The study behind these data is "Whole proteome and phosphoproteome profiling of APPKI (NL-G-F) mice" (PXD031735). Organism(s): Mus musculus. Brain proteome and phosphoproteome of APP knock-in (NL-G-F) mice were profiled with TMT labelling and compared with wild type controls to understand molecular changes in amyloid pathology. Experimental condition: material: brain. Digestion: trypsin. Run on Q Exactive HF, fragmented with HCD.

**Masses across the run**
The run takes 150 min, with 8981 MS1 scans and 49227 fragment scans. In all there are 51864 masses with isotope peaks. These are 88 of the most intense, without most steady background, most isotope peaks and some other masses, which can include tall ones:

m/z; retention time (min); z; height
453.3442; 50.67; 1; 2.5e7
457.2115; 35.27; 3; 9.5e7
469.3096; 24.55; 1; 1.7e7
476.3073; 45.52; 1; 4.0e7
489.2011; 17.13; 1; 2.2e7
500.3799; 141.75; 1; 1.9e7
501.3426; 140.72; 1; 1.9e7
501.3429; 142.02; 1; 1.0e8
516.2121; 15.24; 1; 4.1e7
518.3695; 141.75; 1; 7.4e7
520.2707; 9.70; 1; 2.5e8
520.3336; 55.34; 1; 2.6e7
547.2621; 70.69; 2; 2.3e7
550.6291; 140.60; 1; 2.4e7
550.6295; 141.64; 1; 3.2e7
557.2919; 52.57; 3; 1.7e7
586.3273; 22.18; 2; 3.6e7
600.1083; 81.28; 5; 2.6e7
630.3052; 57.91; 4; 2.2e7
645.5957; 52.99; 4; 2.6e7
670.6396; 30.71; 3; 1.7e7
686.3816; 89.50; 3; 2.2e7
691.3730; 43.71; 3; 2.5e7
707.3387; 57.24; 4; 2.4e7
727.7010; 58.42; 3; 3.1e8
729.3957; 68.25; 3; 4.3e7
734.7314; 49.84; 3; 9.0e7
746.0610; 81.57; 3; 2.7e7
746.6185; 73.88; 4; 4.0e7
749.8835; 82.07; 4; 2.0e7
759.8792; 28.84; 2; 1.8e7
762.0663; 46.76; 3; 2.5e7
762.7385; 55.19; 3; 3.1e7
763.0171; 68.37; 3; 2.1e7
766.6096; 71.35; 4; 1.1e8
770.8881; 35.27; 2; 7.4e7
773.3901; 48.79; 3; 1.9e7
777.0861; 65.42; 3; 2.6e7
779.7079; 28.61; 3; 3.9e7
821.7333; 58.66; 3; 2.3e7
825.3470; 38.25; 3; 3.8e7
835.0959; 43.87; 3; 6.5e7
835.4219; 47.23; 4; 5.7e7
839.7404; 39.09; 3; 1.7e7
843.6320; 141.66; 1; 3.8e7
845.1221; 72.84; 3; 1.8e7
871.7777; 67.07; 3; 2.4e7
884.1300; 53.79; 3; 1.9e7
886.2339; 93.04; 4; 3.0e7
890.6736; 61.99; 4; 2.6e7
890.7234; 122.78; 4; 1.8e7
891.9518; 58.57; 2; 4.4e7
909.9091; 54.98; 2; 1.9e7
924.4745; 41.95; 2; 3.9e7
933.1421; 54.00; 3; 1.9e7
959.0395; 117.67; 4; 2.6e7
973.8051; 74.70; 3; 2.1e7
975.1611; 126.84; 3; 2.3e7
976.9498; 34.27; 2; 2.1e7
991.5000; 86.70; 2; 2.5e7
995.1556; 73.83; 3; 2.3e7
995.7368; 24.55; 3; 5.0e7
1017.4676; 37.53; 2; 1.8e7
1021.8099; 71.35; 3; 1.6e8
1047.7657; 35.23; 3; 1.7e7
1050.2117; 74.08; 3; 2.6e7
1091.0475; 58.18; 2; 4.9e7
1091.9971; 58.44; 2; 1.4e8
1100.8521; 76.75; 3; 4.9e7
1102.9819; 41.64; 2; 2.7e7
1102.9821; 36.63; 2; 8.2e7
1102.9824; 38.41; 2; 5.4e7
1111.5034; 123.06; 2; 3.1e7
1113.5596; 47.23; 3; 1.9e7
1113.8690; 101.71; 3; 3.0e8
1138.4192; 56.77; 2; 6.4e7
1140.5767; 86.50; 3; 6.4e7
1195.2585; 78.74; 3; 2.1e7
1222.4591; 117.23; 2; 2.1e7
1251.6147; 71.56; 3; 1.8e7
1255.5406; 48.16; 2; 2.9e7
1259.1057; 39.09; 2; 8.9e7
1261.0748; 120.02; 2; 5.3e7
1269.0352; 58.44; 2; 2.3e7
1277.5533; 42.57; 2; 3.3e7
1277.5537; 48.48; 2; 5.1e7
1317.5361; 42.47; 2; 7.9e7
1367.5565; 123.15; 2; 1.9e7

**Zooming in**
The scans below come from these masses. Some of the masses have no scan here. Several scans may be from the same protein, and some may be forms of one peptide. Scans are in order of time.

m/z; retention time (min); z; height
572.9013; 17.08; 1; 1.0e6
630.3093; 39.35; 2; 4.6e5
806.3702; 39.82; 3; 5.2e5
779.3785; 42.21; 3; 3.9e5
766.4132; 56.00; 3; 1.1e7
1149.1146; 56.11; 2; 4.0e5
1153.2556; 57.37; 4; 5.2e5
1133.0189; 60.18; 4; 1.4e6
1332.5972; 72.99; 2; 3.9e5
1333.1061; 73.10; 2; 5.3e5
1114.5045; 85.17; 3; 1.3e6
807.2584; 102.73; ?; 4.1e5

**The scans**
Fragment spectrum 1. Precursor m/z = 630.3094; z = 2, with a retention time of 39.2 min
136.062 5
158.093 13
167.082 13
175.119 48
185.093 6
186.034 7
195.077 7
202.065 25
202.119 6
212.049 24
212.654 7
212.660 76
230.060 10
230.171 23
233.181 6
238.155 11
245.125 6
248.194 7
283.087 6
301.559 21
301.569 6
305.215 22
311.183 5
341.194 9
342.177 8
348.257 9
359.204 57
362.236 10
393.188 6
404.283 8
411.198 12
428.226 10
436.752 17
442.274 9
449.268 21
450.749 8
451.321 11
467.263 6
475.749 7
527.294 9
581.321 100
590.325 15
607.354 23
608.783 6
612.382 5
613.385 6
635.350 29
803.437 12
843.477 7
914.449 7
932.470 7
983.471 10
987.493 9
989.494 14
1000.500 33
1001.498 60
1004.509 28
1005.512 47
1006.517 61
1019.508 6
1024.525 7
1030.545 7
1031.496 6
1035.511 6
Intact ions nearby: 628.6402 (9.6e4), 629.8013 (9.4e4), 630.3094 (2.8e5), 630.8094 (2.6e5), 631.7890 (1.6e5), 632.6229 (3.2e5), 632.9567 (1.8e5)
Matched peaks: {"175.119": "y1+", "359.204": "y3+", "362.236": "b1+", "449.268": "b2+", "635.350": "b3+", "158.093": "y1-NH3+", "245.125": "y2-NH3+", "341.194": "y3-H2O+", "342.177": "y3-NH3+", "428.226": "y4-H3PO4+", "527.294": "y5-H3PO4+", "803.437": "b5-H3PO4+", "607.354": "a3+", "581.321": "prec-H3PO4++", "305.215": "tag ion"}
Putative IDs:
1. [TMTpro]-GSWVS[Phospho]PSR (very strong)
Protein: Transmembrane protein 121B (Tmem121b, Q99MX7)

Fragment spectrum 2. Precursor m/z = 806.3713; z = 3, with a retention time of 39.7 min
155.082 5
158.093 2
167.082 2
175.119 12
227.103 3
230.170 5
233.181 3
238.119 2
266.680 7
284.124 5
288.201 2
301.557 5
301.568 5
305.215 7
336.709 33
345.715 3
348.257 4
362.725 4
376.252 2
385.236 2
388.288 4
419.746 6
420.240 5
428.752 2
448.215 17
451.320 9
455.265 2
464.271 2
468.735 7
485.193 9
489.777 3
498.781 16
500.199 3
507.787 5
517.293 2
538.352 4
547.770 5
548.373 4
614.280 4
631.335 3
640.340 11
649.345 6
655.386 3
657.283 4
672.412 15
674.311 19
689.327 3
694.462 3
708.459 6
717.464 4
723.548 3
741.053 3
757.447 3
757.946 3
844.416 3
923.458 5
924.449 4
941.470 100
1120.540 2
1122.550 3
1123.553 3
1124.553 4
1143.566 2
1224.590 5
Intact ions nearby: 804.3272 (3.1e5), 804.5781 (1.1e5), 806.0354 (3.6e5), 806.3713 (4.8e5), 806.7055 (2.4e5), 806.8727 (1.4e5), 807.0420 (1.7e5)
Matched peaks: {"175.119": "y1+", "448.215": "y4+", "674.311": "y6+", "844.416": "y8+", "941.470": "y9+", "1224.590": "y12+", "376.252": "b1+", "266.680": "b2++", "158.093": "y1-NH3+", "657.283": "y6-NH3+", "923.458": "y9-H2O+", "924.449": "y9-NH3+", "672.412": "b4-H3PO4+", "336.709": "b4-H3PO4++", "385.236": "b5-H3PO4++", "428.752": "b6-H3PO4++", "468.735": "b6-H2O++", "464.271": "b7-H3PO4++", "547.770": "b8-H3PO4++", "689.327": "b11-H3PO4++", "348.257": "a1+", "155.082": "int. PG", "227.103": "int. PE", "284.124": "int. PAD", "500.199": "int. PEGSE", "305.215": "tag ion"}
Putative IDs:
1. [TMTpro]-ARAS[Phospho]PSAS[Phospho]PADPGLPEGSER as its M+1 isotope (strong)
Protein: Regulator of G-protein signaling 20 (Rgs20, Q9QZB1)

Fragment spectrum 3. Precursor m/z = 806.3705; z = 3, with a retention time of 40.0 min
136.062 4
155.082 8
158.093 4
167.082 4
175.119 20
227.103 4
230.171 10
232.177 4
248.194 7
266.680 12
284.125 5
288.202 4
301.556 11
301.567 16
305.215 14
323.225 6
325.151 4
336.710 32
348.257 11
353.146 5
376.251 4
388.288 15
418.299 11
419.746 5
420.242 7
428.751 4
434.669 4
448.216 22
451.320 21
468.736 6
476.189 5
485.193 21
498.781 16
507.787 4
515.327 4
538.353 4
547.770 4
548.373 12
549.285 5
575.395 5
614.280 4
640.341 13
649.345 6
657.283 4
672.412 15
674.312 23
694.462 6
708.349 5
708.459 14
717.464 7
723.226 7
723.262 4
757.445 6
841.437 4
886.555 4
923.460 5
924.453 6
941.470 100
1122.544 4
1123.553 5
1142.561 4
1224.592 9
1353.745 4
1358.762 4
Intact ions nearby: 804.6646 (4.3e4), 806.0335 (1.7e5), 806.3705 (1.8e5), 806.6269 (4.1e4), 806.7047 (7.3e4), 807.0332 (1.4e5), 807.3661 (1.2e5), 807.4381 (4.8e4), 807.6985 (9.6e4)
Matched peaks: {"175.119": "y1+", "448.216": "y4+", "674.312": "y6+", "941.470": "y9+", "1224.592": "y12+", "376.251": "b1+", "266.680": "b2++", "158.093": "y1-NH3+", "657.283": "y6-NH3+", "923.460": "y9-H2O+", "515.327": "b2-NH3+", "672.412": "b4-H3PO4+", "336.710": "b4-H3PO4++", "428.751": "b6-H3PO4++", "468.736": "b6-H2O++", "547.770": "b8-H3PO4++", "348.257": "a1+", "575.395": "a3+", "155.082": "int. PG", "227.103": "int. PE", "284.125": "int. PAD", "305.215": "tag ion"}
Putative IDs:
1. [TMTpro]-ARAS[Phospho]PSAS[Phospho]PADPGLPEGSER as its M+1 isotope (moderate)
2. [TMTpro]-ARAS[Phospho]PS[Phospho]ASPADPGLPEGSER as its M+1 isotope (very weak)
Protein: Regulator of G-protein signaling 20 (Rgs20, Q9QZB1)

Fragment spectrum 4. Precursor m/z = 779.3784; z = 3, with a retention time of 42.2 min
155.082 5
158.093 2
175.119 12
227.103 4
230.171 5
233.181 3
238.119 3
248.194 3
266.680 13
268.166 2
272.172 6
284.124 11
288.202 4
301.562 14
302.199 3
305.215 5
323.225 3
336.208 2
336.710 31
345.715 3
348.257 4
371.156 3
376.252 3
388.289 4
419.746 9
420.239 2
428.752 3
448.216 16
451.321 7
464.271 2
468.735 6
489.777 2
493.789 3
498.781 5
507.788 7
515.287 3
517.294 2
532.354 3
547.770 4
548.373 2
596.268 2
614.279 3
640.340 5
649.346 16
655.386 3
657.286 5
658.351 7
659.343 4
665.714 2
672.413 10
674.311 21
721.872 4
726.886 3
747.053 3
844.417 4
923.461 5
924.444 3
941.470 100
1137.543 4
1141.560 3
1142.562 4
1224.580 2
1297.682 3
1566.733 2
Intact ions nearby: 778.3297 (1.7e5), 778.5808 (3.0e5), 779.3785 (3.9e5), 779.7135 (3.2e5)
Matched peaks: {"175.119": "y1+", "448.216": "y4+", "674.311": "y6+", "844.417": "y8+", "941.470": "y9+", "1224.580": "y12+", "1566.733": "y16+", "376.252": "b1+", "532.354": "b2+", "266.680": "b2++", "302.199": "b3++", "158.093": "y1-NH3+", "657.286": "y6-NH3+", "923.461": "y9-H2O+", "924.444": "y9-NH3+", "672.413": "b4-H3PO4+", "336.710": "b4-H3PO4++", "428.752": "b6-H3PO4++", "468.735": "b6-H2O++", "464.271": "b7-H3PO4++", "507.788": "b8-H3PO4++", "547.770": "b8-H2O++", "1297.682": "b11-H3PO4+", "649.346": "b11-H3PO4++", "348.257": "a1+", "155.082": "int. PG", "227.103": "int. PE", "268.166": "int. PGL", "284.124": "int. PAD", "371.156": "int. SPAD", "305.215": "tag ion"}
Putative IDs:
1. [TMTpro]-ARAS[Phospho]PSASPADPGLPEGSER (very strong)
Protein: Regulator of G-protein signaling 20 (Rgs20, Q9QZB1)

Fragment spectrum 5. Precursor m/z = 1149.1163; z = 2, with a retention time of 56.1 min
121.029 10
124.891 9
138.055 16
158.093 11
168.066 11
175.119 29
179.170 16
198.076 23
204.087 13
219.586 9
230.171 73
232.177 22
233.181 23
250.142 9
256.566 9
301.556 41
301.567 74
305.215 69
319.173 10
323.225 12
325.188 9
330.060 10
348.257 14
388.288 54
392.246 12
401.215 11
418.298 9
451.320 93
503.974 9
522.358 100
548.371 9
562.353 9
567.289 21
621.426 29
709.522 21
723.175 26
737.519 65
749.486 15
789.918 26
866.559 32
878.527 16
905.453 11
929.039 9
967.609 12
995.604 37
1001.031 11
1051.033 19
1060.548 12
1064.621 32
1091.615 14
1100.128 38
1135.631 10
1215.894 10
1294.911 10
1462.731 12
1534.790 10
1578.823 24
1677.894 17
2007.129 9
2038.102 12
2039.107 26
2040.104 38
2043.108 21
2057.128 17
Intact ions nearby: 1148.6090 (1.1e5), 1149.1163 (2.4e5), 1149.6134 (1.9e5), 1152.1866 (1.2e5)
Matched peaks: {"451.320": "y1+", "522.358": "y2+", "621.426": "y3+", "749.486": "y4+", "878.527": "y5+", "1135.631": "y8+", "737.519": "b1+", "866.559": "b2+", "995.604": "b3+", "1462.731": "y11-H3PO4+", "1064.621": "b4-H3PO4+", "1578.823": "b9-H3PO4+", "789.918": "b9-H3PO4++", "1677.894": "b10-H3PO4+", "709.522": "a1+", "967.609": "a3+", "1100.128": "prec-H3PO4++", "305.215": "tag ion"}
Putative IDs:
1. [TMTpro]-K[TMTpro]EES[Phospho]AGEEQVAK[TMTpro] (very strong)
Protein: Neurofilament light polypeptide (Nefl, P08551)

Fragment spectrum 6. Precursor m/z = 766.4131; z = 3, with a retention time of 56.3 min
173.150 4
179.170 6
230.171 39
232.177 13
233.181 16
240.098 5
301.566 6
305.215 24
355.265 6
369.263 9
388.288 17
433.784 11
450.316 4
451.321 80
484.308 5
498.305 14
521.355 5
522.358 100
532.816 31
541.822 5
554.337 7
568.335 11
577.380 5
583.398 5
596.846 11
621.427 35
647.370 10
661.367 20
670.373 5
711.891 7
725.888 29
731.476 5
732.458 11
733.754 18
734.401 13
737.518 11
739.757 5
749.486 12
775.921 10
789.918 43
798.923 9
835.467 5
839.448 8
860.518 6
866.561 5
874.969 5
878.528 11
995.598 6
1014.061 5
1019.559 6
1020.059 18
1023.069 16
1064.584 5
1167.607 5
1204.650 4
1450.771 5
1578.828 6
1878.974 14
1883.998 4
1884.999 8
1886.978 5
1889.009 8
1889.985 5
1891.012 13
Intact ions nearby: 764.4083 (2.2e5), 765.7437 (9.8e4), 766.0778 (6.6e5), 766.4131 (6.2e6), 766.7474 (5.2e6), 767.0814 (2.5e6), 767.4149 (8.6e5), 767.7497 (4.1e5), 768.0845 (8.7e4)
The same neutral mass as scan 5, in a different charge state and at about the same time. Recurring here: scan 5's b1+, b2+, b3+, y1+, y2+, y3+, y4+ and y5+.
Matched peaks: {"451.321": "y1+", "522.358": "y2+", "621.427": "y3+", "749.486": "y4+", "878.528": "y5+", "1064.584": "y7+", "737.518": "b1+", "369.263": "b1++", "866.561": "b2+", "433.784": "b2++", "995.598": "b3+", "498.305": "b3++", "731.476": "y4-H2O+", "732.458": "y4-NH3+", "860.518": "y5-H2O+", "1204.650": "y9-H3PO4+", "532.816": "b4-H3PO4++", "568.335": "b5-H3PO4++", "596.846": "b6-H3PO4++", "661.367": "b7-H3PO4++", "1450.771": "b8-H3PO4+", "725.888": "b8-H3PO4++", "1578.828": "b9-H3PO4+", "789.918": "b9-H3PO4++", "839.448": "b10-H3PO4++", "874.969": "b11-H3PO4++", "733.754": "prec-H3PO4+++", "305.215": "tag ion"}
Putative IDs:
1. [TMTpro]-K[TMTpro]EES[Phospho]AGEEQVAK[TMTpro] (very strong)
Protein: Neurofilament light polypeptide (Nefl, P08551)

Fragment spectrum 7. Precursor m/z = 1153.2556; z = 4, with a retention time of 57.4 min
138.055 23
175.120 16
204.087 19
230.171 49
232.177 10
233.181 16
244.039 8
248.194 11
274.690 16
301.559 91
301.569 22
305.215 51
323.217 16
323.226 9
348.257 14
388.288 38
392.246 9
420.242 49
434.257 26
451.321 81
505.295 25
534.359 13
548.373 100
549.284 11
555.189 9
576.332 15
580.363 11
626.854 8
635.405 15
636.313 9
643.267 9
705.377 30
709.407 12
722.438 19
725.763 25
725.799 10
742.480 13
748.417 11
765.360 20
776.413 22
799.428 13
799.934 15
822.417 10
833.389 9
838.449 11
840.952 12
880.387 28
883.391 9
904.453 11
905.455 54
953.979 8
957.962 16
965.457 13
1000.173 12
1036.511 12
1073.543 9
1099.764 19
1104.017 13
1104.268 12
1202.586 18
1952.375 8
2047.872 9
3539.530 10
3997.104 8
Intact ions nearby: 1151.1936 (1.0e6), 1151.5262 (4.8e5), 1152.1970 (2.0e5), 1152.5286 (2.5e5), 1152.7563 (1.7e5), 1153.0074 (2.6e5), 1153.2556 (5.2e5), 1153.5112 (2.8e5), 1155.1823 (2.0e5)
Matched peaks: {"451.321": "y1+", "580.363": "y2+", "709.407": "y3+", "838.449": "y4+", "420.242": "b1+", "549.284": "b2+", "636.313": "b3+", "765.360": "b4+", "880.387": "b5+", "965.457": "b11++", "1036.511": "y6-H3PO4+", "799.428": "y8-H3PO4++", "392.246": "a1+", "305.215": "tag ion", "799.934": "y8-H3PO4++ 13C"}
Putative IDs:
1. [TMTpro]-DESEDTK[TMTpro]EEEEGGEGEEEDT[Phospho]K[TMTpro]ES[Phospho]EEEEK[TMTpro] as its M+2 isotope (moderate)
2. [TMTpro]-DESEDT[Phospho]K[TMTpro]EEEEGGEGEEEDTK[TMTpro]ES[Phospho]EEEEK[TMTpro] as its M+2 isotope (very weak)
Protein: Neurofilament light polypeptide (Nefl, P08551)

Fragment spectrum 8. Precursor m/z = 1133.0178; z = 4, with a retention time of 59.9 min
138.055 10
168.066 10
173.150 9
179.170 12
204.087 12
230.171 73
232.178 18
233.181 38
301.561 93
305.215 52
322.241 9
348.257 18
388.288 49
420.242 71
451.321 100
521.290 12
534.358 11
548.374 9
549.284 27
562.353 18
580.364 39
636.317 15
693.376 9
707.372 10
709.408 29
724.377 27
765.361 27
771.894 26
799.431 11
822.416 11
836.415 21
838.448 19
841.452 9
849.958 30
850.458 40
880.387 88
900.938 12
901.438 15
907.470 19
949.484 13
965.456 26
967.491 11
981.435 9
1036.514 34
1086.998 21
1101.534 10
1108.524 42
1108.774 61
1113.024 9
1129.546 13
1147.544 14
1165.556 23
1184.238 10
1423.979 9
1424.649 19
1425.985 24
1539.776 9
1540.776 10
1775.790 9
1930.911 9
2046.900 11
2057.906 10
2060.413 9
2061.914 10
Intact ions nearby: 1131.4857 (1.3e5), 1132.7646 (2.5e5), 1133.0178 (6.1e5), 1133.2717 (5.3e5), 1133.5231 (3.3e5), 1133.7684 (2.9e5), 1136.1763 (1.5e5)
Matched peaks: {"451.321": "y1+", "580.364": "y2+", "709.408": "y3+", "838.448": "y4+", "967.491": "y5+", "420.242": "b1+", "549.284": "b2+", "636.317": "b3+", "765.361": "b4+", "880.387": "b5+", "981.435": "b6+", "707.372": "b7++", "771.894": "b8++", "836.415": "b9++", "900.938": "b10++", "965.456": "b11++", "1086.998": "b14++", "562.353": "y2-H2O+", "949.484": "y5-H2O+", "1036.514": "y6-H3PO4+", "1165.556": "y7-H3PO4+", "799.431": "y8-H3PO4++", "849.958": "y9-H3PO4++", "907.470": "y10-H3PO4++", "1129.546": "y14-H3PO4++", "521.290": "a2+", "534.358": "int. TK[TMTpro]", "305.215": "tag ion", "850.458": "y9-H3PO4++ 13C", "901.438": "b10++ 13C"}
Putative IDs:
1. [TMTpro]-DESEDTK[TMTpro]EEEEGGEGEEEDTK[TMTpro]ES[Phospho]EEEEK[TMTpro] as its M+1 isotope (very strong)
Protein: Neurofilament light polypeptide (Nefl, P08551)

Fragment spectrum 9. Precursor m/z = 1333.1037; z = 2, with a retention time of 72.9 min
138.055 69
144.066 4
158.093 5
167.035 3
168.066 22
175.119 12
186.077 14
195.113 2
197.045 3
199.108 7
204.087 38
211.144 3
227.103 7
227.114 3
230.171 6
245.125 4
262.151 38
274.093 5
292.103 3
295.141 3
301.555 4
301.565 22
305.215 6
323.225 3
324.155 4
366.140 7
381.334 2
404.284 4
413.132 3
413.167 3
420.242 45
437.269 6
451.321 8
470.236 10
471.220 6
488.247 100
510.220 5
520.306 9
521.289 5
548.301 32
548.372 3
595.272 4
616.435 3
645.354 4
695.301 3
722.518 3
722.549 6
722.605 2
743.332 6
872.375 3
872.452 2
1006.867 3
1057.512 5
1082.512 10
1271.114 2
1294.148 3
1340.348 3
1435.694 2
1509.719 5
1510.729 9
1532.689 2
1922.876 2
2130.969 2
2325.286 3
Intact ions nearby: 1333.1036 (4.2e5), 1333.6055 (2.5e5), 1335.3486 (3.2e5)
Matched peaks: {"175.119": "y1+", "262.151": "y2+", "488.247": "y4+", "420.242": "b1+", "548.301": "b2+", "645.354": "b3+", "1057.512": "b7+", "158.093": "y1-NH3+", "245.125": "y2-NH3+", "470.236": "y4-H2O+", "471.220": "y4-NH3+", "743.332": "y7-H3PO4+", "872.375": "y8-H3PO4+", "1082.512": "y10-H3PO4+", "1509.719": "y14-H3PO4+", "520.306": "a2+", "195.113": "int. PP", "199.108": "int. PE-CO", "211.144": "int. LP", "227.103": "int. PE", "324.155": "int. PPE", "413.167": "int. PEAD", "510.220": "int. PPEAD", "305.215": "tag ion", "1510.729": "y14-H3PO4+ 13C"}
Putative IDs:
1. [TMTpro]-DQPPEADGQELPLEAS[Phospho]DPESR as its M+1 isotope (strong)
Protein: Calcium/calmodulin-dependent protein kinase kinase 2 (Camkk2, Q8C078)

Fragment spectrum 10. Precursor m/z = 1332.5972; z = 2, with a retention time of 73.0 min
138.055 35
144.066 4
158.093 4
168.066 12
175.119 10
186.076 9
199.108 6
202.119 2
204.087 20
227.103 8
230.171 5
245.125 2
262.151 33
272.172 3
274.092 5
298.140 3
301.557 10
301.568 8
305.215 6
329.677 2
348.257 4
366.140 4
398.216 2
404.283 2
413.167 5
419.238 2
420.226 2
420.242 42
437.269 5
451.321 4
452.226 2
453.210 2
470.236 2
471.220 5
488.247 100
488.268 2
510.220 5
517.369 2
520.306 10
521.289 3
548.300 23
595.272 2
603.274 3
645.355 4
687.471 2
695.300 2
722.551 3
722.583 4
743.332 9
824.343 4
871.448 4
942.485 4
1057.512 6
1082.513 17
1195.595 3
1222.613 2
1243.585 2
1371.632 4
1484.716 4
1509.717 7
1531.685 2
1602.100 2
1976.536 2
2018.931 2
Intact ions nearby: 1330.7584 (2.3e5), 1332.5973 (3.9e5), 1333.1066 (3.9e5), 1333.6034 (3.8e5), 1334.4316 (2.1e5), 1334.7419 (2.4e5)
Matched peaks: {"175.119": "y1+", "262.151": "y2+", "488.247": "y4+", "603.274": "y5+", "420.242": "b1+", "548.300": "b2+", "645.355": "b3+", "871.448": "b5+", "942.485": "b6+", "1057.512": "b7+", "1371.632": "b10+", "1484.716": "b11+", "158.093": "y1-NH3+", "245.125": "y2-NH3+", "470.236": "y4-H2O+", "471.220": "y4-NH3+", "743.332": "y7-H3PO4+", "1082.513": "y10-H3PO4+", "1195.595": "y11-H3PO4+", "1509.717": "y14-H3PO4+", "2018.931": "y19-H3PO4+", "520.306": "a2+", "199.108": "int. PE-CO", "227.103": "int. PE", "298.140": "int. PEA", "413.167": "int. PEAD", "510.220": "int. PPEAD", "305.215": "tag ion"}
Putative IDs:
1. [TMTpro]-DQPPEADGQELPLEAS[Phospho]DPESR (strong)
Protein: Calcium/calmodulin-dependent protein kinase kinase 2 (Camkk2, Q8C078)

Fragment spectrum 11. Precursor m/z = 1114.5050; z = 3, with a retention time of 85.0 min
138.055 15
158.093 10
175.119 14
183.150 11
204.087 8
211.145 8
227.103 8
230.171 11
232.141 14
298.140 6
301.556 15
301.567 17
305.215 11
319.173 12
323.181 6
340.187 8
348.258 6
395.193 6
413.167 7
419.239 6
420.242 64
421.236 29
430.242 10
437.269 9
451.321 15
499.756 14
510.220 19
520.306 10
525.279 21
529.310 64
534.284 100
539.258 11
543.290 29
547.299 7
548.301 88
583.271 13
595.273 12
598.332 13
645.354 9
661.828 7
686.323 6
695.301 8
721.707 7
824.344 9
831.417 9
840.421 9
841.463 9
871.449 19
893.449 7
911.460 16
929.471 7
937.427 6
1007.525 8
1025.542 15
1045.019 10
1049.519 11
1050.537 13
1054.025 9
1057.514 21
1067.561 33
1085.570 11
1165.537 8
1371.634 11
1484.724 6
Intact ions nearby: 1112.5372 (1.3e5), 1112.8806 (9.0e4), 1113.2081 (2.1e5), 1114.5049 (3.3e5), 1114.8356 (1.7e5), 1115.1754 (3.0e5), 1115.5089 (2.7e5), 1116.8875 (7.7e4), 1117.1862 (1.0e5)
Relative to scan 10, this peptide measures about 677.31 Da heavier. Recurring here: that scan's b1+, b2+, b3+, b5+, b7+, b10+, b11+ and y1+. Shifted by that mass: that scan's y4+ to 1165.537 (y10+ here).
Matched peaks: {"175.119": "y1+", "232.141": "y2+", "319.173": "y3+", "529.310": "y5+", "1165.537": "y10+", "583.271": "y10++", "420.242": "b1+", "548.301": "b2+", "645.354": "b3+", "871.449": "b5+", "1057.514": "b7+", "1371.634": "b10+", "1484.724": "b11+", "158.093": "y1-NH3+", "598.332": "y6-H3PO4+", "841.463": "y8-H3PO4+", "421.236": "y8-H3PO4++", "1067.561": "y10-H3PO4+", "534.284": "y10-H3PO4++", "520.306": "a2+", "183.150": "int. LP-CO", "211.145": "int. LP", "227.103": "int. PE", "298.140": "int. PEA", "340.187": "int. ELP", "395.193": "int. PPEA", "413.167": "int. PEAD", "510.220": "int. PPEAD", "305.215": "tag ion"}
Putative IDs:
1. [TMTpro]-DQPPEADGQELPLEAS[Phospho]DPESRS[Phospho]PLSGR (strong)
Protein: Calcium/calmodulin-dependent protein kinase kinase 2 (Camkk2, Q8C078)

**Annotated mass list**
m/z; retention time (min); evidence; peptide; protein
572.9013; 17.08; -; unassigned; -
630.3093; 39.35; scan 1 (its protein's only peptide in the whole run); [TMTpro]-GSWVS[Phospho]PSR; Tmem121b (rests on one peptide)
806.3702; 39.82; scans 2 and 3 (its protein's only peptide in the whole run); [TMTpro]-ARAS[Phospho]PSAS[Phospho]PADPGLPEGSER as its M+1 isotope; Rgs20 (rests on one peptide)
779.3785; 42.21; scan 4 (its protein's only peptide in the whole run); [TMTpro]-ARAS[Phospho]PSASPADPGLPEGSER; Rgs20 (rests on one peptide)
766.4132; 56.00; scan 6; [TMTpro]-K[TMTpro]EES[Phospho]AGEEQVAK[TMTpro]; Nefl
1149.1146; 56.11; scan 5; [TMTpro]-K[TMTpro]EES[Phospho]AGEEQVAK[TMTpro]; Nefl
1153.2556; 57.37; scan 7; [TMTpro]-DESEDTK[TMTpro]EEEEGGEGEEEDT[Phospho]K[TMTpro]ES[Phospho]EEEEK[TMTpro] as its M+2 isotope (site uncertain); Nefl
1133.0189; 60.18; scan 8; [TMTpro]-DESEDTK[TMTpro]EEEEGGEGEEEDTK[TMTpro]ES[Phospho]EEEEK[TMTpro] as its M+1 isotope; Nefl
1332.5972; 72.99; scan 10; [TMTpro]-DQPPEADGQELPLEAS[Phospho]DPESR; Camkk2
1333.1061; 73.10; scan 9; [TMTpro]-DQPPEADGQELPLEAS[Phospho]DPESR as its M+1 isotope; Camkk2
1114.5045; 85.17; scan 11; [TMTpro]-DQPPEADGQELPLEAS[Phospho]DPESRS[Phospho]PLSGR; Camkk2
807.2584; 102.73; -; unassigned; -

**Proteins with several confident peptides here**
- Scans 5, 6, 7 and 8: 2 peptides of Neurofilament light polypeptide (Nefl, P08551). These scans cover residues 501-540 of its 543 residues.
- Scans 9, 10 and 11: 2 peptides of Calcium/calmodulin-dependent protein kinase kinase 2 (Camkk2, Q8C078). These scans cover residues 70-96 of its 588 residues.